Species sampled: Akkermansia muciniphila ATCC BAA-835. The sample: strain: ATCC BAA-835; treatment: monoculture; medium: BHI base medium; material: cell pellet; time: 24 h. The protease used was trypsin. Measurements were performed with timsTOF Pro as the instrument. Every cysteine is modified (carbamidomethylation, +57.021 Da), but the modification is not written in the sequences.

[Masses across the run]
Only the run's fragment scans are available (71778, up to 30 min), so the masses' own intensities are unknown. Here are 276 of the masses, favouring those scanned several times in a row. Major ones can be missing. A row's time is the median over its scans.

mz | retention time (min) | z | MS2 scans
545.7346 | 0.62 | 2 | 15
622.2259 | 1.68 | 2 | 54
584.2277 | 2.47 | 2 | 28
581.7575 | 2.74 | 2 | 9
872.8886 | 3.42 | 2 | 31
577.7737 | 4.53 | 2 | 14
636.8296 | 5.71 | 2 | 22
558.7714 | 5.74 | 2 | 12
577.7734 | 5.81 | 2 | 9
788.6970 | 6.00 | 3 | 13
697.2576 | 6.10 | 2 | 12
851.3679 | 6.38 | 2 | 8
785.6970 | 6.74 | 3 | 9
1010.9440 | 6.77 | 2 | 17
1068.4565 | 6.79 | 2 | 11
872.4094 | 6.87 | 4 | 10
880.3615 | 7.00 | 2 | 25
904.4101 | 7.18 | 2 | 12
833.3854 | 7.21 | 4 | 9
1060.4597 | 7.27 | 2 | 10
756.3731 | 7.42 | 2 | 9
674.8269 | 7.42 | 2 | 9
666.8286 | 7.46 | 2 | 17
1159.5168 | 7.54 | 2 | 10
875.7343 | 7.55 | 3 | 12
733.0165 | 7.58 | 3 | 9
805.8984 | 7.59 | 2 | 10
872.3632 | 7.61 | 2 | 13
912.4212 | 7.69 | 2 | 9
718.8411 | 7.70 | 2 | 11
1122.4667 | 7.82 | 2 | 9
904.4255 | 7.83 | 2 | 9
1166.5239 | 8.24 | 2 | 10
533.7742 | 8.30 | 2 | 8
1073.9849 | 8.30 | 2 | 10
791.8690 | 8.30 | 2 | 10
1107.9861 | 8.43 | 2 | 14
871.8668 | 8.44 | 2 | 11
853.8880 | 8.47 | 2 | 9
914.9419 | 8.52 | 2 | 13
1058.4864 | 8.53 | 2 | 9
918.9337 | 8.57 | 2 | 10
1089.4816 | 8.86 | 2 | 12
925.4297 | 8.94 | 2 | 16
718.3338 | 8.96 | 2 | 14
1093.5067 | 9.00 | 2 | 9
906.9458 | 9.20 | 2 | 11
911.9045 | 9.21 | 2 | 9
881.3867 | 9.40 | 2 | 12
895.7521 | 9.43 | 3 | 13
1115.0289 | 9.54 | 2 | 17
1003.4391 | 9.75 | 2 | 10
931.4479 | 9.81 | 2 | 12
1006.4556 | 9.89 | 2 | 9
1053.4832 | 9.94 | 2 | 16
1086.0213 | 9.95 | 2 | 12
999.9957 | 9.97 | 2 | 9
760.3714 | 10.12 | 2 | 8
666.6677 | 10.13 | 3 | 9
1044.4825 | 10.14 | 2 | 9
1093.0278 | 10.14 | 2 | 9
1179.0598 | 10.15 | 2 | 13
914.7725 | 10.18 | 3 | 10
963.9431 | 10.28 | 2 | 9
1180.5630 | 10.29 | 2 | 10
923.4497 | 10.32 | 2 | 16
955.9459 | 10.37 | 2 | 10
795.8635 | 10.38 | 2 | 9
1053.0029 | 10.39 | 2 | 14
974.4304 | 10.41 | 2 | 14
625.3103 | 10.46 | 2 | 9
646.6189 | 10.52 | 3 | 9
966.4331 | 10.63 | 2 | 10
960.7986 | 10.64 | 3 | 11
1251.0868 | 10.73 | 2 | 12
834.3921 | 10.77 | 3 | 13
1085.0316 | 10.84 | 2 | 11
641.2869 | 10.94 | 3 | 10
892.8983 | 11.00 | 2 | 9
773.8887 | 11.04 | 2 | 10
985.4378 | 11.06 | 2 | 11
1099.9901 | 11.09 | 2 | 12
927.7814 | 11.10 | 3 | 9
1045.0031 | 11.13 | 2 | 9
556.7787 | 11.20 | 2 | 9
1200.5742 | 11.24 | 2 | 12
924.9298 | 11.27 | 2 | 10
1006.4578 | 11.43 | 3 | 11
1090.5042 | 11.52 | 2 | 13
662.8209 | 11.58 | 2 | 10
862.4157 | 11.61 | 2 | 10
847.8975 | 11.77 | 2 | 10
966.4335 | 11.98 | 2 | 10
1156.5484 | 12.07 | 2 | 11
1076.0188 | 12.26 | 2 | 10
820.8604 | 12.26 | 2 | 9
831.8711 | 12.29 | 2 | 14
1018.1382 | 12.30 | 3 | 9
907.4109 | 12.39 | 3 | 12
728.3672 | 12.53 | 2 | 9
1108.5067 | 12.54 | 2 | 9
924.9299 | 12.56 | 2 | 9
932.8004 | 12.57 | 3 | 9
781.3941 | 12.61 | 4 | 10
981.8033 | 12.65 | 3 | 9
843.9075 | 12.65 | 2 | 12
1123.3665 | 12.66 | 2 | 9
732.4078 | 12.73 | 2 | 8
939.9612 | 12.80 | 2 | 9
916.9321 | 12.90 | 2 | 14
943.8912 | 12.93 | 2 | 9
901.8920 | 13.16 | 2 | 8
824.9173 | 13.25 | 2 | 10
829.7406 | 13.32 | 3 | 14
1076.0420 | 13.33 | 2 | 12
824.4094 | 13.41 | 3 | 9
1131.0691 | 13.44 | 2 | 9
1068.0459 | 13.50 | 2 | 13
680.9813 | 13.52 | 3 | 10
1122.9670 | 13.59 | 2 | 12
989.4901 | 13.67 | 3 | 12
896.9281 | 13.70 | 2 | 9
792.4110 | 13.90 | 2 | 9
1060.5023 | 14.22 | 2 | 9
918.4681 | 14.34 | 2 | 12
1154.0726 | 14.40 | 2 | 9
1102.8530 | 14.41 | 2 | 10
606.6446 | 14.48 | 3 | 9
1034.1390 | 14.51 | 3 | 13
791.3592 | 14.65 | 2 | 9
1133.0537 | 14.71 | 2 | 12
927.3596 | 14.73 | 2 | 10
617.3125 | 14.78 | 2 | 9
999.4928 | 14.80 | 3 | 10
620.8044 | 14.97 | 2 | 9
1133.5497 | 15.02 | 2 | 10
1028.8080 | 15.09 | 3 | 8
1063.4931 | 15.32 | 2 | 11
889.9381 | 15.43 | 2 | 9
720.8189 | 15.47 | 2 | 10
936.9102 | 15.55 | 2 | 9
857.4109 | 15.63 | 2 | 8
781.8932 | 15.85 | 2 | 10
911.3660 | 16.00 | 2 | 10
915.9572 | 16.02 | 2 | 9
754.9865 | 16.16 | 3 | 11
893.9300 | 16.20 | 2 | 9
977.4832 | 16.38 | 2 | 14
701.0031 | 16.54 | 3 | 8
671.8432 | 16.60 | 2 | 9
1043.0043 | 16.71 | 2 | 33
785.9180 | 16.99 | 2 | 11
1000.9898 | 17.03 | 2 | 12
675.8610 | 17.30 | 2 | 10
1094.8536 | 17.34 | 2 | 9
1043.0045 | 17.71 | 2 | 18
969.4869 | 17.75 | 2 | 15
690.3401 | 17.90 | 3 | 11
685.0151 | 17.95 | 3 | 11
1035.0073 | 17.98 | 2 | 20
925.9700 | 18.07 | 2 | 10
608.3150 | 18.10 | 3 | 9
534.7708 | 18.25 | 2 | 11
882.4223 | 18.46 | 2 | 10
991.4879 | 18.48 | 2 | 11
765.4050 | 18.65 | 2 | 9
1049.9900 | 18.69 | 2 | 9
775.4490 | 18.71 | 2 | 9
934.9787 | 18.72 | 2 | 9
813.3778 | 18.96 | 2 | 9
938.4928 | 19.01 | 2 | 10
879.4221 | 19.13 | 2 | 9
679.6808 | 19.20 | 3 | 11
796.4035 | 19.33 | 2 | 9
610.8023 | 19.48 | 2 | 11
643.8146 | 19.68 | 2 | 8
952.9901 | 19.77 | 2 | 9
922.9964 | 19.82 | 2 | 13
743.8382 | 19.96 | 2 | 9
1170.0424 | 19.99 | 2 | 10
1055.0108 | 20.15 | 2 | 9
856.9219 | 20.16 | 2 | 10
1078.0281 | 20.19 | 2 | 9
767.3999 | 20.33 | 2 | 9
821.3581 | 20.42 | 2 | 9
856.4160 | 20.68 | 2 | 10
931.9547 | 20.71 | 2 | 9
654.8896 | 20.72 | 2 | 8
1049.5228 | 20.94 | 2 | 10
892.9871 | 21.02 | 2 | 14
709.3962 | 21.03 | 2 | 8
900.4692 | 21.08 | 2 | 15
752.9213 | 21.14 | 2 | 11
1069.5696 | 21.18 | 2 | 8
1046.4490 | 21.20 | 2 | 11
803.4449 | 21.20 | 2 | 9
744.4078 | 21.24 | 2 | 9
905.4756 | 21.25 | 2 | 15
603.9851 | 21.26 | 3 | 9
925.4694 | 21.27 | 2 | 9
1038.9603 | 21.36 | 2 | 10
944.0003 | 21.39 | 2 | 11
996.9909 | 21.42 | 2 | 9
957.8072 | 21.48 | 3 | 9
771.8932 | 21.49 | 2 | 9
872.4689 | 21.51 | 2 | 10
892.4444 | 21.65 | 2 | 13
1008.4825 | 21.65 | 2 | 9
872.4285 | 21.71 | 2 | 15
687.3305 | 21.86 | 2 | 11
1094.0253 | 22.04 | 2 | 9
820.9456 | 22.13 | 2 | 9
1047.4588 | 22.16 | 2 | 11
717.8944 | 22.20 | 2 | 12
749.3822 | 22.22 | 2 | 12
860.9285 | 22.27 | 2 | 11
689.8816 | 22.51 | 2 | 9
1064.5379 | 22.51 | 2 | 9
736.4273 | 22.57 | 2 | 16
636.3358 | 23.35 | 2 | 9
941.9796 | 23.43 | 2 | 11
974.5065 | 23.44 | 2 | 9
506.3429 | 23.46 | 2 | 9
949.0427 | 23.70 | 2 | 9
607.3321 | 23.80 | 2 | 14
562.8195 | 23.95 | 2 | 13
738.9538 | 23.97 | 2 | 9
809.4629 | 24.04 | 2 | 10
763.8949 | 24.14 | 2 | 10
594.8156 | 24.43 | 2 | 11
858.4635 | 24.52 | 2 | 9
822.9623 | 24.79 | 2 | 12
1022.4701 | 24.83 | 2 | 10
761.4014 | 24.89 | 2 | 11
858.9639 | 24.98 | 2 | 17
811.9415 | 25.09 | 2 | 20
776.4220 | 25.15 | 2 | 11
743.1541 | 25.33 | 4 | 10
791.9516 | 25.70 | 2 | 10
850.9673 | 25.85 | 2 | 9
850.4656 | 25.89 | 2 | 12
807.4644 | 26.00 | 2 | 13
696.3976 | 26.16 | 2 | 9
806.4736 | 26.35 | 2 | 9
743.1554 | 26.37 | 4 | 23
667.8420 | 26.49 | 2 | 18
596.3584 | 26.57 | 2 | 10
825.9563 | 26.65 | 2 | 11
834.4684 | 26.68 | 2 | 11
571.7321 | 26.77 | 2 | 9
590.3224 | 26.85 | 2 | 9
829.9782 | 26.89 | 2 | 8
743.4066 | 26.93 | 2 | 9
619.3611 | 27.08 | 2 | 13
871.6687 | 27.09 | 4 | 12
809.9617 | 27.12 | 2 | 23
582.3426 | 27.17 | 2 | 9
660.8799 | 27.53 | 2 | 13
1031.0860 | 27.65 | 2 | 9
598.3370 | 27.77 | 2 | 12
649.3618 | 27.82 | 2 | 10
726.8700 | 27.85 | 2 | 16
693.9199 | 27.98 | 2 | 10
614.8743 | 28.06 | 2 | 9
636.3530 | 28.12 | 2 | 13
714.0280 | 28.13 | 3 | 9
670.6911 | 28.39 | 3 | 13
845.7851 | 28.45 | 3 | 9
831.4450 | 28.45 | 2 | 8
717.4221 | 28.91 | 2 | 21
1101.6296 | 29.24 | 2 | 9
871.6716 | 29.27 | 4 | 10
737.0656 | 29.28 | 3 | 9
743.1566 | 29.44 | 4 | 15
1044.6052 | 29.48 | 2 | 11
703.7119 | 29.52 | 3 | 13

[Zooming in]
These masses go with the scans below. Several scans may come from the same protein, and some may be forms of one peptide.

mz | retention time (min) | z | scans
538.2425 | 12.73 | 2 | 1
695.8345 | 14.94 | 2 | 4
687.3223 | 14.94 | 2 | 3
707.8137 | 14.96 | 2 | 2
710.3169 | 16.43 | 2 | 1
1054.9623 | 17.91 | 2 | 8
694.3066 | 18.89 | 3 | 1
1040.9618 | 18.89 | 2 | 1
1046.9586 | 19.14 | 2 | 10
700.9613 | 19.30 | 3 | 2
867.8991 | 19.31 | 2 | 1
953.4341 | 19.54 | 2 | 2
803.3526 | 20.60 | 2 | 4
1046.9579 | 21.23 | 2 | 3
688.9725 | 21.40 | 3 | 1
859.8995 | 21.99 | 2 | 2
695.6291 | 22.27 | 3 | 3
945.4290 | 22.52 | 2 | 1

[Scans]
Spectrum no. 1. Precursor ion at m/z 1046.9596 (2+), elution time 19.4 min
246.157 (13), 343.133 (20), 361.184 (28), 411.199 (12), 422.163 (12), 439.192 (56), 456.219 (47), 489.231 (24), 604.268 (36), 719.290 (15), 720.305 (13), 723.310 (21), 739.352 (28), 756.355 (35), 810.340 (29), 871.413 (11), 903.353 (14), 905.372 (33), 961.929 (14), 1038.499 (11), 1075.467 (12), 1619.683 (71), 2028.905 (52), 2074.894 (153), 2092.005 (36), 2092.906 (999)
Explained peaks: y(2)+ = 246.157 | y(3)+ = 361.184 | y(5)+ = 604.268 | y(6)+ = 719.290 | y(7)+ = 905.372 | b(4)+ = 343.133 | b(5)+ = 456.219 | b(9)+ = 871.413 | b(11)+ = 1075.467 | y(14)-H2O+ = 1619.683 | y(14)-H2O++ = 810.340 | b(5)-NH3+ = 439.192 | b(7)-H2O+ = 739.352 | parent+ = 2092.906
Peptide matches:
1. GNGNIW[Oxidation]VGGM[Oxidation]GIWDDQDAR - leaning, 75%
2. other - doubtful, 25%
Protein: Outer membrane autotransporter barrel domain protein (Amuc_0687, B2UPY9), if the peptide is right

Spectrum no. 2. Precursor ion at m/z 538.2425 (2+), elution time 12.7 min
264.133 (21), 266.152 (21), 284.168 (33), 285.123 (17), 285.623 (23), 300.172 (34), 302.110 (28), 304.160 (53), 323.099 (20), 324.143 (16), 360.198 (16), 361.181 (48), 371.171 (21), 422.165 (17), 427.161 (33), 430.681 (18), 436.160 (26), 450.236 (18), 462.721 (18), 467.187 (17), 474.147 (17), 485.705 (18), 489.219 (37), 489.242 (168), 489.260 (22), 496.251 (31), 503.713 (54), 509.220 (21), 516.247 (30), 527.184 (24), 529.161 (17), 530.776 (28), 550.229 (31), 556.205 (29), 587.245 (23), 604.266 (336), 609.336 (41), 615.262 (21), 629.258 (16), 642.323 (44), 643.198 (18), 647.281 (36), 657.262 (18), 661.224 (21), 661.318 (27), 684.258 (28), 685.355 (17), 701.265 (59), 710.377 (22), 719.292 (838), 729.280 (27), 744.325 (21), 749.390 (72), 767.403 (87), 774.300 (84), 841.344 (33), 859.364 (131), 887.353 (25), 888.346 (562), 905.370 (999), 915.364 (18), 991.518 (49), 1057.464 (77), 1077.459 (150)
Explained peaks: y(3)+ = 361.181 | y(4)+ = 489.242 | y(5)+ = 604.266 | y(6)+ = 719.292 | y(7)+ = 905.370 | b(5)+ = 587.245 | y(7)-H2O+ = 887.353 | y(7)-NH3+ = 888.346 | IW internal = 300.172 | WD internal = 302.110 | DDQD internal = 474.147
Peptide matches:
1. GIWDDQDAR - confident, 99%
Protein: Outer membrane autotransporter barrel domain protein (Amuc_0687, B2UPY9)

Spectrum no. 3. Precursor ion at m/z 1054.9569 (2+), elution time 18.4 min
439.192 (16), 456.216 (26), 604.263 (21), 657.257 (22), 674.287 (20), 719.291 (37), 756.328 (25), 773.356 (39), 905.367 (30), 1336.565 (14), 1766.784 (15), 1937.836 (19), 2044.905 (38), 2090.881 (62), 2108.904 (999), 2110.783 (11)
Explained peaks: y(5)+ = 604.263 | y(6)+ = 719.291 | y(7)+ = 905.367 | y(12)+ = 1336.565 | y(15)+ = 1766.784 | y(17)+ = 1937.836 | b(5)+ = 456.216 | b(6)+ = 674.287 | b(7)+ = 773.356 | b(5)-NH3+ = 439.192 | b(6)-NH3+ = 657.257 | b(7)-NH3+ = 756.328 | parent+ = 2108.904
Peptide matches:
1. GNGNIW[Dioxidation]VGGM[Oxidation]GIWDDQDAR - tentative, 40%
2. other - tentative, 60%
Protein: Outer membrane autotransporter barrel domain protein (Amuc_0687, B2UPY9), if the peptide is right

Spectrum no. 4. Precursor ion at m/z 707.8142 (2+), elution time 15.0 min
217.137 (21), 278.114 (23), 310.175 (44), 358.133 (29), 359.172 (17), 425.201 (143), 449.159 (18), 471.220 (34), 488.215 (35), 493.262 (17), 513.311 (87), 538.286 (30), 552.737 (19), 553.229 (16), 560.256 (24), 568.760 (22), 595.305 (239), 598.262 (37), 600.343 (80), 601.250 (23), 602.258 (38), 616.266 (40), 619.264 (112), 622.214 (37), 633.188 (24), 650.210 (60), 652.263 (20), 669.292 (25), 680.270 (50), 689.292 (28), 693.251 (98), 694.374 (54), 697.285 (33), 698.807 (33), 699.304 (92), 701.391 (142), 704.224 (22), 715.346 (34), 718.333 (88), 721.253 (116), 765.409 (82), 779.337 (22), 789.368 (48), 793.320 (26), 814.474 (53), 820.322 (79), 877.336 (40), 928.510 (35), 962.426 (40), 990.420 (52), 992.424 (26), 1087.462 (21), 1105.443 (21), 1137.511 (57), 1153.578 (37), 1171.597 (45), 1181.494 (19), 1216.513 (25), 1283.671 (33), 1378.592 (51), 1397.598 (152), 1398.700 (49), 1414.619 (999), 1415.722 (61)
Explained peaks: -
Peptide matches: no peptide assigned

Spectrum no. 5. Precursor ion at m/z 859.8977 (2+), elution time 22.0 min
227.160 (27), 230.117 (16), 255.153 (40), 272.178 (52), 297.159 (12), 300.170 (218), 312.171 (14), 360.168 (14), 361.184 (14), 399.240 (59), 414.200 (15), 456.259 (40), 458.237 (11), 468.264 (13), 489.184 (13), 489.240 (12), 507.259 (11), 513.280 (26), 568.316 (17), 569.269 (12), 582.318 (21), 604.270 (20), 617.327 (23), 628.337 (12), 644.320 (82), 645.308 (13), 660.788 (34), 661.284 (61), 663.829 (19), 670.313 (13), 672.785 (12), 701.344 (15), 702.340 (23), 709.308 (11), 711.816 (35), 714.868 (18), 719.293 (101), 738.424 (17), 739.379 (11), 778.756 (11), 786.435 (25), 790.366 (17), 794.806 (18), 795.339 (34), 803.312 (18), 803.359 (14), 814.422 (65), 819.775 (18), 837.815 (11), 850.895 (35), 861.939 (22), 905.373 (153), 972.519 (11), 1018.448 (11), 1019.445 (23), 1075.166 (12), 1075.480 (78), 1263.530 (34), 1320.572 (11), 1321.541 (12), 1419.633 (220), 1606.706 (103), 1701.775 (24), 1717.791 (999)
Compared with scan 2, the neutral mass is about 643.31 Da heavier. The peaks in common include scan 2's y(3)+, y(4)+, y(5)+, y(6)+ and y(7)+.
Explained peaks: y(3)+ = 361.184 | y(4)+ = 489.240 | y(5)+ = 604.270 | y(6)+ = 719.293 | y(7)+ = 905.373 | y(8)+ = 1018.448 | y(9)+ = 1075.480 | y(11)+ = 1263.530 | y(12)+ = 1320.572 | y(12)++ = 660.788 | y(13)+ = 1419.633 | y(14)++ = 803.359 | b(2)+ = 300.170 | b(3)+ = 399.240 | b(4)+ = 456.259 | b(5)+ = 513.280 | b(6)+ = 644.320 | b(7)+ = 701.344 | b(8)+ = 814.422 | a(2)+ = 272.178 | a(8)+ = 786.435 | parent-H2O++ = 850.895
Peptide matches:
1. IWVGGMGIWDDQDAR - confident, 99%
Protein: Outer membrane autotransporter barrel domain protein (Amuc_0687, B2UPY9)

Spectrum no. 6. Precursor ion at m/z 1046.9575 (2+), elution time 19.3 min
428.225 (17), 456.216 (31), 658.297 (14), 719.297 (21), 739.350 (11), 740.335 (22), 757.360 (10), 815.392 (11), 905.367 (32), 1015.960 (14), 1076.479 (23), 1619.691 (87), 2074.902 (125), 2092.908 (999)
Explained peaks: y(6)+ = 719.297 | y(7)+ = 905.367 | b(5)+ = 456.216 | b(6)+ = 658.297 | b(7)+ = 757.360 | y(14)-H2O+ = 1619.691 | b(7)-H2O+ = 739.350 | b(7)-NH3+ = 740.335 | a(5)+ = 428.225 | parent+ = 2092.908
Peptide matches:
1. GNGNIW[Oxidation]VGGM[Oxidation]GIWDDQDAR - tentative, 40%
2. other - tentative, 60%
Protein: Outer membrane autotransporter barrel domain protein (Amuc_0687, B2UPY9), if the peptide is right

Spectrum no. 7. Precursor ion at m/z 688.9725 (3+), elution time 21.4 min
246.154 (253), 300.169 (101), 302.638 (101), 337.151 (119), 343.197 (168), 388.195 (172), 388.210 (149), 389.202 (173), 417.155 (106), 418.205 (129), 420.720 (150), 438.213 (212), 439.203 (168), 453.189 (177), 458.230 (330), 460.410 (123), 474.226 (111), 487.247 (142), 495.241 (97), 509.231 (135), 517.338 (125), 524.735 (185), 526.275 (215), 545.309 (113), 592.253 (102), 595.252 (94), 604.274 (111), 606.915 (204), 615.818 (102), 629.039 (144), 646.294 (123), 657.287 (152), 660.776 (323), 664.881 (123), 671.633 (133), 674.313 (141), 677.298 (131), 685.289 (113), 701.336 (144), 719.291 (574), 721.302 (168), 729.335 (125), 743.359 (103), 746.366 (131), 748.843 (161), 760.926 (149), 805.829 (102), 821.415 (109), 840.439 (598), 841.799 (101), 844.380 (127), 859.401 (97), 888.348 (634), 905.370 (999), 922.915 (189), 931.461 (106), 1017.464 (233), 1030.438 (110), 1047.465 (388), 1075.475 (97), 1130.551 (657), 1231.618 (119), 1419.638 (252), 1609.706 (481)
Relative to scan 5, the neutral mass is about 346.11 Da heavier. The peaks in common include scan 5's y(5)+, y(6)+, y(7)+, y(9)+, y(12)++ and y(13)+. Moved by the same mass: scan 5's b(2)+ to 646.294 (b(6)+ here), b(5)+ to 859.401 (b(9)+ here), b(7)+ to 1047.465 (b(11)+ here).
Explained peaks: y(2)+ = 246.154 | y(5)+ = 604.274 | y(5)++ = 302.638 | y(6)+ = 719.291 | y(7)+ = 905.370 | y(7)++ = 453.189 | y(9)+ = 1075.475 | y(12)++ = 660.776 | y(13)+ = 1419.638 | y(14)+ = 1609.706 | b(6)+ = 646.294 | b(9)+ = 859.401 | b(11)+ = 1047.465 | y(7)-NH3+ = 888.348 | y(10)-NH3++ = 595.252 | b(5)-H2O+ = 438.213 | b(11)-NH3+ = 1030.438 | NIW[Trp->Kynurenin] internal = 418.205
Peptide matches:
1. GNGNIW[Trp->Kynurenin]VGGMGIWDDQDAR - fairly confident, 85%
2. other - doubtful, 15%
Protein: Outer membrane autotransporter barrel domain protein (Amuc_0687, B2UPY9)

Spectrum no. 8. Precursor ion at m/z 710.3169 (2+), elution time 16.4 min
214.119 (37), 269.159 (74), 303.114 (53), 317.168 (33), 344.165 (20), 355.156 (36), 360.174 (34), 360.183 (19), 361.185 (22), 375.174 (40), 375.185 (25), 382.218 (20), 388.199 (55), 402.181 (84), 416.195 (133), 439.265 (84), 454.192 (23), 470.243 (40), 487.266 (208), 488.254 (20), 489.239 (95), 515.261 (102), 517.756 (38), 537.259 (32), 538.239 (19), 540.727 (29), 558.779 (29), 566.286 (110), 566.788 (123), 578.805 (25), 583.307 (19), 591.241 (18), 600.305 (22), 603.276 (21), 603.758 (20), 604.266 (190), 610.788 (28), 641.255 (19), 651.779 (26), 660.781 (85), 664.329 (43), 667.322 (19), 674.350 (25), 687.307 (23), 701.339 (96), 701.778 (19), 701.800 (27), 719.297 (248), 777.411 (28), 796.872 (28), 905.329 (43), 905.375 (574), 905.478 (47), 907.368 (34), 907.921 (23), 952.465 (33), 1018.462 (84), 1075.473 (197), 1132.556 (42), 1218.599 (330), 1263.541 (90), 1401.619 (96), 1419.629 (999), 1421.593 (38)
Relative to scan 5, this peptide measures about 299.16 Da lighter. Recurring here: that scan's y(4)+, y(5)+, y(6)+, y(7)+, y(8)+, y(9)+, y(11)+ and y(12)++. Moved by the same mass: scan 5's b(5)+ to 214.119 (b(3)+ here), b(7)+ to 402.181 (b(5)+ here), b(8)+ to 515.261 (b(6)+ here).
Explained peaks: y(3)+ = 361.185 | y(4)+ = 489.239 | y(5)+ = 604.266 | y(6)+ = 719.297 | y(7)+ = 905.375 | y(8)+ = 1018.462 | y(9)+ = 1075.473 | y(9)++ = 538.239 | y(10)++ = 603.758 | y(11)+ = 1263.541 | y(12)++ = 660.781 | b(3)+ = 214.119 | b(5)+ = 402.181 | b(6)+ = 515.261 | b(7)+ = 701.339 | y(12)-H2O++ = 651.779 | a(6)+ = 487.266 | parent-NH3++ = 701.800 | parent+ = 1419.629 | GGMG internal = 303.114
Peptide matches:
1. VGGMGIWDDQDAR - confident, 99%
Protein: Outer membrane autotransporter barrel domain protein (Amuc_0687, B2UPY9)

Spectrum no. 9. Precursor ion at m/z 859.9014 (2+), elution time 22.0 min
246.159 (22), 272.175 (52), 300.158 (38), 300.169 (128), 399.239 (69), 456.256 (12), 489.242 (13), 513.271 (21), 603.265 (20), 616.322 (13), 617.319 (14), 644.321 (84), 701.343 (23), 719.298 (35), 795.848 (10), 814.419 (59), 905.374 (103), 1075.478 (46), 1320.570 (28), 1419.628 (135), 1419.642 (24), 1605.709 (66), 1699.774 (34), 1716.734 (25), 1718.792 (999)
The same precursor as scan 5 and at about the same time. Shared peaks include scan 5's b(7)+, b(8)+, y(4)+, y(6)+, y(7)+, y(9)+, y(12)+ and y(13)+.
Explained peaks: y(2)+ = 246.159 | y(4)+ = 489.242 | y(6)+ = 719.298 | y(7)+ = 905.374 | y(9)+ = 1075.478 | y(12)+ = 1320.570 | y(13)+ = 1419.628 | y(14)+ = 1605.709 | b(2)+ = 300.169 | b(3)+ = 399.239 | b(4)+ = 456.256 | b(6)+ = 644.321 | b(7)+ = 701.343 | b(8)+ = 814.419 | a(2)+ = 272.175 | a(6)+ = 616.322 | parent+ = 1718.792
Peptide matches:
1. IWVGGMGIWDDQDAR - confident, 99%
Protein: Outer membrane autotransporter barrel domain protein (Amuc_0687, B2UPY9)

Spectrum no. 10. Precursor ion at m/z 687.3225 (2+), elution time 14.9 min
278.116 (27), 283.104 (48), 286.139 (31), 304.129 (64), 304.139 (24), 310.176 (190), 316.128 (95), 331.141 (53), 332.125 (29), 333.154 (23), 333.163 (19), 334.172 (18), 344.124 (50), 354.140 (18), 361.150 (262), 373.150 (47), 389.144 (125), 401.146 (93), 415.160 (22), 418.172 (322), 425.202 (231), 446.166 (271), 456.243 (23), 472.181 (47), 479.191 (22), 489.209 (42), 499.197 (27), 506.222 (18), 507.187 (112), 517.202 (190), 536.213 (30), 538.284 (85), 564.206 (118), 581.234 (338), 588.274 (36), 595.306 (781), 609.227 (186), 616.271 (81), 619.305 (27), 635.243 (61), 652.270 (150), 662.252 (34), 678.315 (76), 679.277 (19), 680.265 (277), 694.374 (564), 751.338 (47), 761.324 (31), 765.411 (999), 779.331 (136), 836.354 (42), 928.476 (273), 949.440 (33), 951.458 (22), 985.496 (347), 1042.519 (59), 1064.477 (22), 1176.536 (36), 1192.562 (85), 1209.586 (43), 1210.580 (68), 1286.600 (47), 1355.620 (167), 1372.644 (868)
Explained peaks: y(2)+ = 310.176 | y(3)+ = 425.202 | y(4)+ = 538.284 | y(5)+ = 595.306 | y(6)+ = 694.374 | y(7)+ = 765.411 | y(8)+ = 928.476 | y(9)+ = 985.496 | y(10)+ = 1042.519 | y(12)+ = 1210.580 | b(3)+ = 332.125 | b(4)+ = 389.144 | b(5)+ = 446.166 | b(6)+ = 609.227 | b(7)+ = 680.265 | b(8)+ = 779.331 | b(9)+ = 836.354 | b(10)+ = 949.440 | y(12)-H2O+ = 1192.562 | b(7)-H2O+ = 662.252 | b(8)-H2O+ = 761.324 | a(3)+ = 304.129 | a(4)+ = 361.150 | a(5)+ = 418.172 | a(6)+ = 581.234 | a(7)+ = 652.270 | a(8)+ = 751.338 | parent-H2O++ = 678.315 | N[Ammonia-loss]AGG internal = 283.104 | GID internal = 286.139 | YAV internal = 334.172
Peptide matches:
1. YN[Ammonia-loss]AGGYAVGIDYK - leaning, 70%
2. other - doubtful, 30%
Protein: Outer membrane autotransporter barrel domain protein (Amuc_0687, B2UPY9), if the peptide is right

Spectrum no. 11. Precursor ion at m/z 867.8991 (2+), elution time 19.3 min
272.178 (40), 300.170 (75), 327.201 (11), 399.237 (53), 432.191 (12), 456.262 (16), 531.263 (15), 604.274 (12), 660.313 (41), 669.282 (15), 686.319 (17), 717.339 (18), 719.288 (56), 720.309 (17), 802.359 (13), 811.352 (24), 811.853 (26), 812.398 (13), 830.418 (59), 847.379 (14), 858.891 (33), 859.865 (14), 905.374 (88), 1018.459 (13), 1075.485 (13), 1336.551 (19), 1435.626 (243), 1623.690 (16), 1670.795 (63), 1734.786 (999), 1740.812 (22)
Against scan 9, the neutral mass is about 16.00 Da heavier. Shared peaks include scan 9's b(2)+, b(3)+, b(4)+, y(6)+, y(7)+ and y(9)+. Moved by the same mass: that scan's b(6)+ to 660.313, b(7)+ to 717.339, b(8)+ to 830.418, y(12)+ to 1336.551, y(13)+ to 1435.626.
Explained peaks: y(5)+ = 604.274 | y(6)+ = 719.288 | y(7)+ = 905.374 | y(8)+ = 1018.459 | y(9)+ = 1075.485 | y(12)+ = 1336.551 | y(13)+ = 1435.626 | y(14)++ = 811.352 | b(2)+ = 300.170 | b(3)+ = 399.237 | b(4)+ = 456.262 | b(6)+ = 660.313 | b(7)+ = 717.339 | b(8)+ = 830.418 | y(14)-H2O++ = 802.359 | b(8)-H2O+ = 812.398 | a(2)+ = 272.178 | parent-H2O++ = 858.891 | parent+ = 1734.786 | y(14)++ isotope = 811.853
Peptide matches:
1. IWVGGM[Oxidation]GIWDDQDAR - confident, 99%
Protein: Outer membrane autotransporter barrel domain protein (Amuc_0687, B2UPY9)

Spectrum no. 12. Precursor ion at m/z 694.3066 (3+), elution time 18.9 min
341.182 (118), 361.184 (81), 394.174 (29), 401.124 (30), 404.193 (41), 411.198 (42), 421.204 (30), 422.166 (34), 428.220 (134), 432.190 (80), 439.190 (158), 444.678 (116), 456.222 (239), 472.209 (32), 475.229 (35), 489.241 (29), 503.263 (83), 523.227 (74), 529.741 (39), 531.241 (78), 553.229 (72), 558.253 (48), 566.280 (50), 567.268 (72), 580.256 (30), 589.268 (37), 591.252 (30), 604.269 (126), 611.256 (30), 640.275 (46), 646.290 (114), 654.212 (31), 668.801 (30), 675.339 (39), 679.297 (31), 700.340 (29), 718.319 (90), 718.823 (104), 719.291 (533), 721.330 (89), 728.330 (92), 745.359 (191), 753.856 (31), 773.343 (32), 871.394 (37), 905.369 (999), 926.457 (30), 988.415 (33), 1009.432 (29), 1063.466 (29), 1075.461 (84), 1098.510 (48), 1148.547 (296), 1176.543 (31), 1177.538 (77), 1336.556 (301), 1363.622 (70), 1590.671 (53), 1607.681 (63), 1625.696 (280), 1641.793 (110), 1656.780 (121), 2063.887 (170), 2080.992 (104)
Against scan 7, this peptide measures about 16.00 Da heavier. Shared peaks include scan 7's b(6)+, y(5)+, y(6)+, y(7)+ and y(9)+. Shifted by that mass: scan 7's b(11)+ to 1063.466, y(14)+ to 1625.696.
Explained peaks: y(3)+ = 361.184 | y(4)+ = 489.241 | y(5)+ = 604.269 | y(6)+ = 719.291 | y(7)+ = 905.369 | y(9)+ = 1075.461 | y(11)++ = 640.275 | y(12)+ = 1336.556 | y(13)++ = 718.319 | y(14)+ = 1625.696 | b(5)+ = 456.222 | b(6)+ = 646.290 | b(7)+ = 745.359 | b(11)+ = 1063.466 | b(12)+ = 1176.543 | y(4)-NH3+ = 472.209 | y(7)-NH3++ = 444.678 | y(9)-NH3++ = 529.741 | y(14)-H2O+ = 1607.681 | b(5)-NH3+ = 439.190 | b(7)-NH3+ = 728.330 | b(10)-H2O+ = 988.415 | a(12)+ = 1148.547 | W[Trp->Kynurenin]VGG internal = 404.193 | GNIW[Trp->Kynurenin] internal = 475.229 | y(13)++ isotope = 718.823
Peptide matches:
1. GNGNIW[Trp->Kynurenin]VGGM[Oxidation]GIWDDQDAR - fairly confident, 90%
Protein: Outer membrane autotransporter barrel domain protein (Amuc_0687, B2UPY9)

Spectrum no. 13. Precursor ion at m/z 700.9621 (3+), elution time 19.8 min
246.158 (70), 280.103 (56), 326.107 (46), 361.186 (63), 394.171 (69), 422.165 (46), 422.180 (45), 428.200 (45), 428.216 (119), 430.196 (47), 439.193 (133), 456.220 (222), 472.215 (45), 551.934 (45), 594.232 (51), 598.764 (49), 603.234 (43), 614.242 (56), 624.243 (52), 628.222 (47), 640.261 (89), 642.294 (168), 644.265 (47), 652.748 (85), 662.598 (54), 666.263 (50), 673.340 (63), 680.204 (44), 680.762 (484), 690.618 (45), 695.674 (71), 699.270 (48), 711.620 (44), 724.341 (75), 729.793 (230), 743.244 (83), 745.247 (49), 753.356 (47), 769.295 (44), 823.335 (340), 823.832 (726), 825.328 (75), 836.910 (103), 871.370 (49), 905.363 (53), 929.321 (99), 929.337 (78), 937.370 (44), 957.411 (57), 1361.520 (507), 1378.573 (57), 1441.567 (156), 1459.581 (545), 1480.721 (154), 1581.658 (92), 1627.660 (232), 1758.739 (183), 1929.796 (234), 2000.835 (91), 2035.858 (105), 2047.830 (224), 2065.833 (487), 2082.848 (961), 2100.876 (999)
Explained peaks: y(2)+ = 246.158 | y(3)+ = 361.186 | y(5)+ = 628.222 | y(6)+ = 743.244 | y(7)+ = 929.337 | y(12)++ = 680.762 | y(13)+ = 1459.581 | y(14)++ = 823.335 | y(15)+ = 1758.739 | y(17)+ = 1929.796 | b(5)+ = 456.220 | b(6)+ = 642.294 | y(4)-NH3+ = 472.215 | y(13)-H2O+ = 1441.567 | y(14)-CH4SO+ = 1581.658 | y(14)-H2O+ = 1627.660 | y(15)-NH3++ = 871.370 | b(4)-NH3+ = 326.107 | b(5)-NH3+ = 439.193 | b(7)-NH3+ = 724.341 | parent+ = 2100.876
Peptide matches:
1. GNGNIWVGGM[Oxidation]GIWDDQDAR + an aluminium ion in place of three protons (+23.958 Da) (site open) - fairly confident, 85%
2. other - doubtful, 15%
Protein: Outer membrane autotransporter barrel domain protein (Amuc_0687, B2UPY9)

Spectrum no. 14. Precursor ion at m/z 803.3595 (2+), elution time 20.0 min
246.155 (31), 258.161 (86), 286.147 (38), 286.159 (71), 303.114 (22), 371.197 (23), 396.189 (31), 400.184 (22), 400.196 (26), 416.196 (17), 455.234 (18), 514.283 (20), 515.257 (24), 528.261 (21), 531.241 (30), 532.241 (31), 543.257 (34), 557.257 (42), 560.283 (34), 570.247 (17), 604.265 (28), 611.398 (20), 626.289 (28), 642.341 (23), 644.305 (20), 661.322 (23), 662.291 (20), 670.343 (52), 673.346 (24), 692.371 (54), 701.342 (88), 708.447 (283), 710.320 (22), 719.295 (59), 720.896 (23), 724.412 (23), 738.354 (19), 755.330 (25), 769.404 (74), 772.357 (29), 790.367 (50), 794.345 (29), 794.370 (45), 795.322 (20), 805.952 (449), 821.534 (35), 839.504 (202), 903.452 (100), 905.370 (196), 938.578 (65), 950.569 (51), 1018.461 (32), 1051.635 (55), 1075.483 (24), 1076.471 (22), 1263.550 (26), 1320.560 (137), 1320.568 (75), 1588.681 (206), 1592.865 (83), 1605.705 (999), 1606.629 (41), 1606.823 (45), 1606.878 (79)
Against scan 5, this peptide measures about 113.08 Da lighter. The peaks in common include that scan's y(5)+, y(6)+, y(7)+, y(8)+, y(9)+, y(11)+ and y(12)+. Moved by the same mass: that scan's b(3)+ to 286.159 (b(2)+ here), b(5)+ to 400.196 (b(4)+ here), b(6)+ to 531.241 (b(5)+ here), b(8)+ to 701.342 (b(7)+ here).
Explained peaks: y(2)+ = 246.155 | y(5)+ = 604.265 | y(6)+ = 719.295 | y(7)+ = 905.370 | y(8)+ = 1018.461 | y(9)+ = 1075.483 | y(11)+ = 1263.550 | y(12)+ = 1320.560 | y(13)++ = 710.320 | b(2)+ = 286.159 | b(4)+ = 400.196 | b(5)+ = 531.241 | b(7)+ = 701.342 | b(6)-H2O+ = 570.247 | a(2)+ = 258.161 | a(7)+ = 673.346 | parent-H2O++ = 794.345 | parent+ = 1605.705
Peptide matches:
1. WVGGMGIWDDQDAR - confident, 99%
Protein: Outer membrane autotransporter barrel domain protein (Amuc_0687, B2UPY9)

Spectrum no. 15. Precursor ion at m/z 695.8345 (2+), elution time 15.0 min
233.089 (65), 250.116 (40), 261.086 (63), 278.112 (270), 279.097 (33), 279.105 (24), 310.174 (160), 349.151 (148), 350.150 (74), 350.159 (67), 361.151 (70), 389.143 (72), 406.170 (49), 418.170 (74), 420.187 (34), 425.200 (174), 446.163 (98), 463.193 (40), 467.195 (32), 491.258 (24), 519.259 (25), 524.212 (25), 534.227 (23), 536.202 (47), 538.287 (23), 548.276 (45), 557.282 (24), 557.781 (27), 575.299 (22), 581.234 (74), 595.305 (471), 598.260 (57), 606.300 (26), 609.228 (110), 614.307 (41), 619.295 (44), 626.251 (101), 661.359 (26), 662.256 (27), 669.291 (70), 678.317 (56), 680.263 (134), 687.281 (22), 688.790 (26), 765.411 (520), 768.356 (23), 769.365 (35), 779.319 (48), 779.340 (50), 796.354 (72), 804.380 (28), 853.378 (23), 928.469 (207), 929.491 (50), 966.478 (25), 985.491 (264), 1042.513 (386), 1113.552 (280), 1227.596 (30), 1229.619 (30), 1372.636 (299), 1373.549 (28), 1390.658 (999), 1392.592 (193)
Explained peaks: y(2)+ = 310.174 | y(3)+ = 425.200 | y(4)+ = 538.287 | y(5)+ = 595.305 | y(7)+ = 765.411 | y(8)+ = 928.469 | y(9)+ = 985.491 | y(10)+ = 1042.513 | y(11)+ = 1113.552 | y(11)++ = 557.282 | y(12)+ = 1227.596 | y(12)++ = 614.307 | b(2)+ = 278.112 | b(3)+ = 349.151 | b(4)+ = 406.170 | b(5)+ = 463.193 | b(6)+ = 626.251 | b(8)+ = 796.354 | b(9)+ = 853.378 | b(10)+ = 966.478 | y(11)-H2O++ = 548.276 | b(2)-NH3+ = 261.086 | b(4)-NH3+ = 389.143 | b(5)-NH3+ = 446.163 | b(6)-NH3+ = 609.228 | b(7)-NH3+ = 680.263 | b(8)-NH3+ = 779.340 | a(2)+ = 250.116 | a(6)+ = 598.260 | parent+ = 1390.658 | DY internal = 279.097 | y(11)++ isotope = 557.781
Peptide matches:
1. YNAGGYAVGIDYK - confident, 99%
Protein: Outer membrane autotransporter barrel domain protein (Amuc_0687, B2UPY9)

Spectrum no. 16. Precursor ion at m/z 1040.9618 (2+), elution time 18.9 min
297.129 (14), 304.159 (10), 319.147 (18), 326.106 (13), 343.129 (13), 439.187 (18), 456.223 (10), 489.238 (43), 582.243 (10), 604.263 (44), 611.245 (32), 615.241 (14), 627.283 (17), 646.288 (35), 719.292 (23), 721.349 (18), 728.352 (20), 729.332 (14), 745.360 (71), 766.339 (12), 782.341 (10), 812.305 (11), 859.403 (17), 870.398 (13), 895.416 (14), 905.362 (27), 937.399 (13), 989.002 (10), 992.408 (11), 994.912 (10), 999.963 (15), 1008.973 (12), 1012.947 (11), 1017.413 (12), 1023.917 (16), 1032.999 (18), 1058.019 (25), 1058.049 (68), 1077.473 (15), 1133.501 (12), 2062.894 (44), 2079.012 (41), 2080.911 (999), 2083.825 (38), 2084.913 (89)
The same neutral mass as scan 12, at another charge and at about the same time. Shared peaks include that scan's b(5)+, b(6)+, b(7)+, y(4)+, y(5)+, y(6)+ and y(7)+.
Explained peaks: y(4)+ = 489.238 | y(5)+ = 604.263 | y(6)+ = 719.292 | y(7)+ = 905.362 | b(4)+ = 343.129 | b(5)+ = 456.223 | b(6)+ = 646.288 | b(7)+ = 745.360 | b(9)+ = 859.403 | b(4)-NH3+ = 326.106 | b(5)-NH3+ = 439.187 | parent+ = 2080.911
Peptide matches:
1. GNGNIW[Trp->Kynurenin]VGGM[Oxidation]GIWDDQDAR - fairly confident, 85%
2. other - doubtful, 15%
Protein: Outer membrane autotransporter barrel domain protein (Amuc_0687, B2UPY9)

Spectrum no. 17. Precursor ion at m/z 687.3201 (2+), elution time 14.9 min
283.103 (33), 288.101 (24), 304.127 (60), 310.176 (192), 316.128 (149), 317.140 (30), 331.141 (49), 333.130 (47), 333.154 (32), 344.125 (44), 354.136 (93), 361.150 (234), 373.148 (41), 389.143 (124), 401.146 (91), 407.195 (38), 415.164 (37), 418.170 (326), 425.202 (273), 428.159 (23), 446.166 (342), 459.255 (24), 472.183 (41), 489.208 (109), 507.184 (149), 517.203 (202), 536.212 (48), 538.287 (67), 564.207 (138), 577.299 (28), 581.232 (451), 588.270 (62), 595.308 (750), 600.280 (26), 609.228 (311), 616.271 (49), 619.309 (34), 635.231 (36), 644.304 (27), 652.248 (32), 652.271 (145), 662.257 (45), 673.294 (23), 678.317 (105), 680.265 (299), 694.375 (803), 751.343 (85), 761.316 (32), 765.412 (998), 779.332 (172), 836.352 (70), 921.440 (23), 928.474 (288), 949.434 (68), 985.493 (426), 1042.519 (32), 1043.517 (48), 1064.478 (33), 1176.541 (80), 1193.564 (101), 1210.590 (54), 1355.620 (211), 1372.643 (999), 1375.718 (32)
Against scan 15, this peptide measures about 17.03 Da lighter. Recurring here: scan 15's y(2)+, y(3)+, y(4)+, y(5)+, y(7)+, y(8)+, y(9)+ and y(10)+. Moved by the same mass: that scan's b(4)+ to 389.143, b(5)+ to 446.166, b(6)+ to 609.228, b(8)+ to 779.332, b(9)+ to 836.352.
Explained peaks: y(2)+ = 310.176 | y(3)+ = 425.202 | y(4)+ = 538.287 | y(5)+ = 595.308 | y(6)+ = 694.375 | y(7)+ = 765.412 | y(8)+ = 928.474 | y(9)+ = 985.493 | y(10)+ = 1042.519 | b(4)+ = 389.143 | b(5)+ = 446.166 | b(6)+ = 609.228 | b(7)+ = 680.265 | b(8)+ = 779.332 | b(9)+ = 836.352 | b(10)+ = 949.434 | b(11)+ = 1064.478 | y(3)-H2O+ = 407.195 | y(5)-H2O+ = 577.299 | b(5)-H2O+ = 428.159 | b(7)-H2O+ = 662.257 | b(8)-H2O+ = 761.316 | a(3)+ = 304.127 | a(4)+ = 361.150 | a(5)+ = 418.170 | a(6)+ = 581.232 | a(7)+ = 652.271 | a(8)+ = 751.343 | a(10)+ = 921.440 | parent-H2O++ = 678.317 | N[Ammonia-loss]AGG internal = 283.103
Peptide matches:
1. YN[Ammonia-loss]AGGYAVGIDYK - leaning, 70%
2. other - doubtful, 30%
Protein: Outer membrane autotransporter barrel domain protein (Amuc_0687, B2UPY9), if the peptide is right

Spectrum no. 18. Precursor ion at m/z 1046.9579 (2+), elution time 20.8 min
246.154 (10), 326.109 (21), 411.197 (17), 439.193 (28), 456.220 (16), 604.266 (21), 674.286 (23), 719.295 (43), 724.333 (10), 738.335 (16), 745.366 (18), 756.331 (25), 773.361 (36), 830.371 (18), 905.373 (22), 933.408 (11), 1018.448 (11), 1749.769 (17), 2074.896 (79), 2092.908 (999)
Against scan 7, this peptide measures about 28.01 Da heavier. The peaks in common include that scan's y(2)+, y(5)+, y(6)+ and y(7)+. Moved by the same mass: scan 7's b(6)+ to 674.286.
Explained peaks: y(2)+ = 246.154 | y(5)+ = 604.266 | y(6)+ = 719.295 | y(7)+ = 905.373 | b(5)+ = 456.220 | b(6)+ = 674.286 | b(7)+ = 773.361 | b(8)+ = 830.371 | b(10)+ = 1018.448 | b(4)-NH3+ = 326.109 | b(5)-NH3+ = 439.193 | b(7)-NH3+ = 756.331 | a(7)+ = 745.366 | parent+ = 2092.908
Peptide matches:
1. GNGNIW[Dioxidation]VGGMGIWDDQDAR - fairly confident, 90%
Protein: Outer membrane autotransporter barrel domain protein (Amuc_0687, B2UPY9)

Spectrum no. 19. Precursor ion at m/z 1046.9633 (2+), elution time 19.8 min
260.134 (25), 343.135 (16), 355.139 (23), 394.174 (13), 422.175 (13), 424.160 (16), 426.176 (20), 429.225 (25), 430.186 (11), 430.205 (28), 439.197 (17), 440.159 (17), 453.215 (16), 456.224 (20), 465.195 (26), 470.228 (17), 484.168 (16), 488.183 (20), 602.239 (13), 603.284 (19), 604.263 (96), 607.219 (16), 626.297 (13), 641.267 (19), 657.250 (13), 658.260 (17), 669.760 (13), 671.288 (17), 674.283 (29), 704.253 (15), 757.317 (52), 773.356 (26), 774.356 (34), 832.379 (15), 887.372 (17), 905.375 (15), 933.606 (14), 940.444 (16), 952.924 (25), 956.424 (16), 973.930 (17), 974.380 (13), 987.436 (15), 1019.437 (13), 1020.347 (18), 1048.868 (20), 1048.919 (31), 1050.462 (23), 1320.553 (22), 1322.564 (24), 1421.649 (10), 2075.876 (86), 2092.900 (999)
Explained peaks: y(5)+ = 604.263 | y(7)+ = 905.375 | y(12)+ = 1320.553 | b(4)+ = 343.135 | b(5)+ = 456.224 | b(6)+ = 674.283 | b(7)+ = 773.356 | y(7)-H2O+ = 887.372 | y(17)-NH3++ = 952.924 | b(5)-NH3+ = 439.197 | b(6)-NH3+ = 657.250 | parent+ = 2092.900
Peptide matches:
1. GNGNIW[Dioxidation]VGGMGIWDDQDAR - tentative, 40%
2. other - tentative, 60%
Protein: Outer membrane autotransporter barrel domain protein (Amuc_0687, B2UPY9), if the peptide is right

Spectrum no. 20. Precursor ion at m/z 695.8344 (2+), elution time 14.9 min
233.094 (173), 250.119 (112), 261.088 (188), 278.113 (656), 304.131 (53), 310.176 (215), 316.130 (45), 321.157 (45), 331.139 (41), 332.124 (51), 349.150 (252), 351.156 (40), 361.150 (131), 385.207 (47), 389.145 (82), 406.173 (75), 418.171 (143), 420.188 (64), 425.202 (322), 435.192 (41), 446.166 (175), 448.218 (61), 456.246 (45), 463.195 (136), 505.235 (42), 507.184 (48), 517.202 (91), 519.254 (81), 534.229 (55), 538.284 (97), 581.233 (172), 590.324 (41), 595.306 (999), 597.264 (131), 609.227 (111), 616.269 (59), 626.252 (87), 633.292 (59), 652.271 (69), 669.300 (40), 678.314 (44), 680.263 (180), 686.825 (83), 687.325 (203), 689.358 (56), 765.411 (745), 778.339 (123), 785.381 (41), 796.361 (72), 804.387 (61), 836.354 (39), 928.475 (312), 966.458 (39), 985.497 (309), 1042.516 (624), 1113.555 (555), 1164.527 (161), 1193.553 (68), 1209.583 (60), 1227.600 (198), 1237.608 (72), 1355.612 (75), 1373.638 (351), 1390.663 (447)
Same precursor as scan 15 and at about the same time. The peaks in common include scan 15's y(4)+, y(5)+, y(7)+, y(8)+, y(9)+, y(10)+, y(11)+ and y(12)+.
Explained peaks: y(2)+ = 310.176 | y(3)+ = 425.202 | y(4)+ = 538.284 | y(5)+ = 595.306 | y(7)+ = 765.411 | y(8)+ = 928.475 | y(9)+ = 985.497 | y(10)+ = 1042.516 | y(11)+ = 1113.555 | y(12)+ = 1227.600 | b(2)+ = 278.113 | b(3)+ = 349.150 | b(4)+ = 406.173 | b(5)+ = 463.195 | b(6)+ = 626.252 | b(8)+ = 796.361 | b(10)+ = 966.458 | y(12)-H2O+ = 1209.583 | b(2)-NH3+ = 261.088 | b(3)-H2O+ = 331.139 | b(3)-NH3+ = 332.124 | b(4)-NH3+ = 389.145 | b(5)-NH3+ = 446.166 | b(6)-NH3+ = 609.227 | b(7)-NH3+ = 680.263 | b(9)-NH3+ = 836.354 | a(2)+ = 250.119 | a(3)+ = 321.157 | parent-H2O++ = 686.825 | parent-NH3++ = 687.325 | parent+ = 1390.663 | VGID internal = 385.207
Peptide matches:
1. YNAGGYAVGIDYK - confident, 99%
Protein: Outer membrane autotransporter barrel domain protein (Amuc_0687, B2UPY9)

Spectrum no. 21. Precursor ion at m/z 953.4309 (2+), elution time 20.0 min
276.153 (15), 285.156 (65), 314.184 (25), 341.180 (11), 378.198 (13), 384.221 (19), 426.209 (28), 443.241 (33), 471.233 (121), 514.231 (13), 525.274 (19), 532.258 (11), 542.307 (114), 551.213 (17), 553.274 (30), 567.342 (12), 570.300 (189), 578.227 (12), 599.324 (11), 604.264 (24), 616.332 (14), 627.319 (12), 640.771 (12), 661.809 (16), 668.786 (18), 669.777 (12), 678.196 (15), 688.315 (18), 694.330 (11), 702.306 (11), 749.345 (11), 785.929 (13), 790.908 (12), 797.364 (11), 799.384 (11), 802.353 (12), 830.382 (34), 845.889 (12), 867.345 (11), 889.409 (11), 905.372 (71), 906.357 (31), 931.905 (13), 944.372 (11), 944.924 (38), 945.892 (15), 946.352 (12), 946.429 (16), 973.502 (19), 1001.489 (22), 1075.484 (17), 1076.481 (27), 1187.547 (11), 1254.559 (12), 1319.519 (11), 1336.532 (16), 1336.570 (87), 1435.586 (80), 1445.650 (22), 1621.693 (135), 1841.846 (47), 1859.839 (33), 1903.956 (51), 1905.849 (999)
Compared with scan 11, this peptide measures about 171.06 Da heavier. Shared peaks include that scan's y(5)+, y(7)+, y(9)+ and y(12)+. Shifted by that mass: scan 11's b(2)+ to 471.233 (b(4)+ here), b(3)+ to 570.300 (b(5)+ here), b(4)+ to 627.319 (b(6)+ here), b(8)+ to 1001.489 (b(10)+ here).
Explained peaks: y(5)+ = 604.264 | y(7)+ = 905.372 | y(9)+ = 1075.484 | y(12)+ = 1336.570 | y(12)++ = 668.786 | y(14)+ = 1621.693 | b(3)+ = 285.156 | b(4)+ = 471.233 | b(5)+ = 570.300 | b(6)+ = 627.319 | b(10)+ = 1001.489 | b(11)+ = 1187.547 | y(12)-NH3+ = 1319.519 | y(14)-H2O++ = 802.353 | b(5)-NH3+ = 553.274 | a(4)+ = 443.241 | a(5)+ = 542.307 | a(6)+ = 599.324 | parent-NH3++ = 944.924 | parent+ = 1905.849
Peptide matches:
1. GNIWVGGM[Oxidation]GIWDDQDAR - confident, 99%
Protein: Outer membrane autotransporter barrel domain protein (Amuc_0687, B2UPY9)

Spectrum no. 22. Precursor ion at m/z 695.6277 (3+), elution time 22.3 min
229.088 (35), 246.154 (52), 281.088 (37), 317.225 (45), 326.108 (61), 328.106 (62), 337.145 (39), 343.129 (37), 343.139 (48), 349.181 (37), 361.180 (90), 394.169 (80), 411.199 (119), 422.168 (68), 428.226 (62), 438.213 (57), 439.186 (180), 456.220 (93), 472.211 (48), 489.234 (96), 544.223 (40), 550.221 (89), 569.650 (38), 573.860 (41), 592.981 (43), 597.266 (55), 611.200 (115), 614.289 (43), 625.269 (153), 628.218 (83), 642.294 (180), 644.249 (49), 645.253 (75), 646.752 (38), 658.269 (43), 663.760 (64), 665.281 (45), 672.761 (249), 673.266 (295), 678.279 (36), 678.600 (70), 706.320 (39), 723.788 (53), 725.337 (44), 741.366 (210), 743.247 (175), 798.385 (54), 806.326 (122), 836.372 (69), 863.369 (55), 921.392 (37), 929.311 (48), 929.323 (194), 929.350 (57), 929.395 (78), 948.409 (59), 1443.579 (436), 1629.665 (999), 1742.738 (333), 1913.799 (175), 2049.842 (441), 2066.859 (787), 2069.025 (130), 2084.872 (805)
Compared with scan 13, the neutral mass is about 16.00 Da lighter. Shared peaks include that scan's b(5)+, b(6)+, y(2)+, y(3)+, y(5)+, y(6)+ and y(7)+. Moved by the same mass, divided by the ion's charge: that scan's y(12)++ to 672.761, y(13)+ to 1443.579, y(15)+ to 1742.738, y(17)+ to 1913.799.
Explained peaks: y(2)+ = 246.154 | y(3)+ = 361.180 | y(4)+ = 489.234 | y(5)+ = 628.218 | y(6)+ = 743.247 | y(7)+ = 929.323 | y(9)++ = 550.221 | y(11)++ = 644.249 | y(12)++ = 672.761 | y(13)+ = 1443.579 | y(14)+ = 1629.665 | y(15)+ = 1742.738 | y(17)+ = 1913.799 | b(3)+ = 229.088 | b(4)+ = 343.139 | b(5)+ = 456.220 | b(6)+ = 642.294 | b(7)+ = 741.366 | b(8)+ = 798.385 | y(4)-NH3+ = 472.211 | y(5)-NH3+ = 611.200 | y(12)-H2O++ = 663.760 | y(14)-H2O++ = 806.326 | y(15)-NH3++ = 863.369 | y(17)-H2O++ = 948.409 | b(4)-NH3+ = 326.108 | b(5)-H2O+ = 438.213 | b(5)-NH3+ = 439.186 | b(6)-NH3+ = 625.269 | parent+ = 2084.872 | y(12)++ isotope = 673.266
Peptide matches:
1. GNGNIWVGGMGIWDDQDAR plus an aluminium ion in place of three protons (+23.958 Da), site not determined - fairly confident, 90%
Protein: Outer membrane autotransporter barrel domain protein (Amuc_0687, B2UPY9)

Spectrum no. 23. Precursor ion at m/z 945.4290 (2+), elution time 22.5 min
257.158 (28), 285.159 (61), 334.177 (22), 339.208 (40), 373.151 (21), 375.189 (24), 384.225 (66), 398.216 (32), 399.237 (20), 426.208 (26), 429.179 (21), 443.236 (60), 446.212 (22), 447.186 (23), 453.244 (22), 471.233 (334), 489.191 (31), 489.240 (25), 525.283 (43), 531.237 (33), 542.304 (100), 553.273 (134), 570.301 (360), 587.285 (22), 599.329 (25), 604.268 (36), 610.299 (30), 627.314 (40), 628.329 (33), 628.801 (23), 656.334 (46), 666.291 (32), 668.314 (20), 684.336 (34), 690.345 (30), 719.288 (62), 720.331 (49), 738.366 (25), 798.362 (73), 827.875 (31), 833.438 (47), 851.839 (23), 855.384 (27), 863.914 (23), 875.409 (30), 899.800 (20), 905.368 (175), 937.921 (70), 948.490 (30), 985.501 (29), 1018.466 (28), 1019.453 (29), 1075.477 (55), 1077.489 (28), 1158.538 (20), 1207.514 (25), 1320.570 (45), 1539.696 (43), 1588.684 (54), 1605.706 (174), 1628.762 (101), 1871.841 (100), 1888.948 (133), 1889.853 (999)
Against scan 21, the neutral mass is about 16.00 Da lighter. Shared peaks include scan 21's b(3)+, b(4)+, b(5)+, b(6)+, y(5)+, y(7)+ and y(9)+. Moved by the same mass: that scan's b(10)+ to 985.501, y(12)+ to 1320.570, y(14)+ to 1605.706.
Explained peaks: y(4)+ = 489.240 | y(5)+ = 604.268 | y(6)+ = 719.288 | y(7)+ = 905.368 | y(8)+ = 1018.466 | y(9)+ = 1075.477 | y(12)+ = 1320.570 | y(14)+ = 1605.706 | b(3)+ = 285.159 | b(4)+ = 471.233 | b(5)+ = 570.301 | b(6)+ = 627.314 | b(7)+ = 684.336 | b(10)+ = 985.501 | y(14)-NH3+ = 1588.684 | b(5)-NH3+ = 553.273 | b(6)-NH3+ = 610.299 | b(8)-NH3+ = 798.362 | b(9)-NH3+ = 855.384 | a(3)+ = 257.158 | a(4)+ = 443.236 | a(5)+ = 542.304 | a(6)+ = 599.329 | parent+ = 1889.853 | IWV internal = 399.237
Peptide matches:
1. GNIWVGGMGIWDDQDAR - confident, 99%
Protein: Outer membrane autotransporter barrel domain protein (Amuc_0687, B2UPY9)

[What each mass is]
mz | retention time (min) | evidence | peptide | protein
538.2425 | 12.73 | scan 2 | GIWDDQDAR | Outer membrane autotransporter barrel domain protein (B2UPY9)
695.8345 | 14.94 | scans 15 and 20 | YNAGGYAVGIDYK | Outer membrane autotransporter barrel domain protein (B2UPY9)
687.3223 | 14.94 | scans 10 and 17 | YN[Ammonia-loss]AGGYAVGIDYK (uncertain) | Outer membrane autotransporter barrel domain protein (B2UPY9), if the peptide is right
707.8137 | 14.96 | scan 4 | not assigned | -
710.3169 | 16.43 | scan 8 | VGGMGIWDDQDAR | Outer membrane autotransporter barrel domain protein (B2UPY9)
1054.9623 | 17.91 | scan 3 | GNGNIW[Dioxidation]VGGM[Oxidation]GIWDDQDAR (only a guess) | Outer membrane autotransporter barrel domain protein (B2UPY9), if the peptide is right
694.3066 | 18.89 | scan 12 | GNGNIW[Trp->Kynurenin]VGGM[Oxidation]GIWDDQDAR | Outer membrane autotransporter barrel domain protein (B2UPY9)
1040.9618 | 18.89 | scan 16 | GNGNIW[Trp->Kynurenin]VGGM[Oxidation]GIWDDQDAR | Outer membrane autotransporter barrel domain protein (B2UPY9)
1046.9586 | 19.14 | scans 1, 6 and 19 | GNGNIW[Oxidation]VGGM[Oxidation]GIWDDQDAR (uncertain) | Outer membrane autotransporter barrel domain protein (B2UPY9), if the peptide is right
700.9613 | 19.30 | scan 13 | GNGNIWVGGM[Oxidation]GIWDDQDAR plus an aluminium ion in place of three protons (+23.958 Da), site not determined | Outer membrane autotransporter barrel domain protein (B2UPY9)
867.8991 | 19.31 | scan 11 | IWVGGM[Oxidation]GIWDDQDAR | Outer membrane autotransporter barrel domain protein (B2UPY9)
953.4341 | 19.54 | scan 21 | GNIWVGGM[Oxidation]GIWDDQDAR | Outer membrane autotransporter barrel domain protein (B2UPY9)
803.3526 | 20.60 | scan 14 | WVGGMGIWDDQDAR | Outer membrane autotransporter barrel domain protein (B2UPY9)
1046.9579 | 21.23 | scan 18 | GNGNIW[Dioxidation]VGGMGIWDDQDAR | Outer membrane autotransporter barrel domain protein (B2UPY9)
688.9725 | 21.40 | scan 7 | GNGNIW[Trp->Kynurenin]VGGMGIWDDQDAR | Outer membrane autotransporter barrel domain protein (B2UPY9)
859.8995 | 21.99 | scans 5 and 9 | IWVGGMGIWDDQDAR | Outer membrane autotransporter barrel domain protein (B2UPY9)
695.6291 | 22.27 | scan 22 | GNGNIWVGGMGIWDDQDAR with an aluminium ion in place of three protons (+23.958 Da) (unlocalised) | Outer membrane autotransporter barrel domain protein (B2UPY9)
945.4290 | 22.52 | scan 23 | GNIWVGGMGIWDDQDAR | Outer membrane autotransporter barrel domain protein (B2UPY9)

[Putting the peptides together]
- Scans 2, 5, 7, 8, 9, 11, 12, 13, 14, 15, 16, 18, 20, 21, 22 and 23: 7 peptides of Outer membrane autotransporter barrel domain protein (Amuc_0687, B2UPY9). These scans cover residues 770-788 and 796-808 of its 1044 residues. Scans 1, 3, 6, 10, 17 and 19 may belong here too.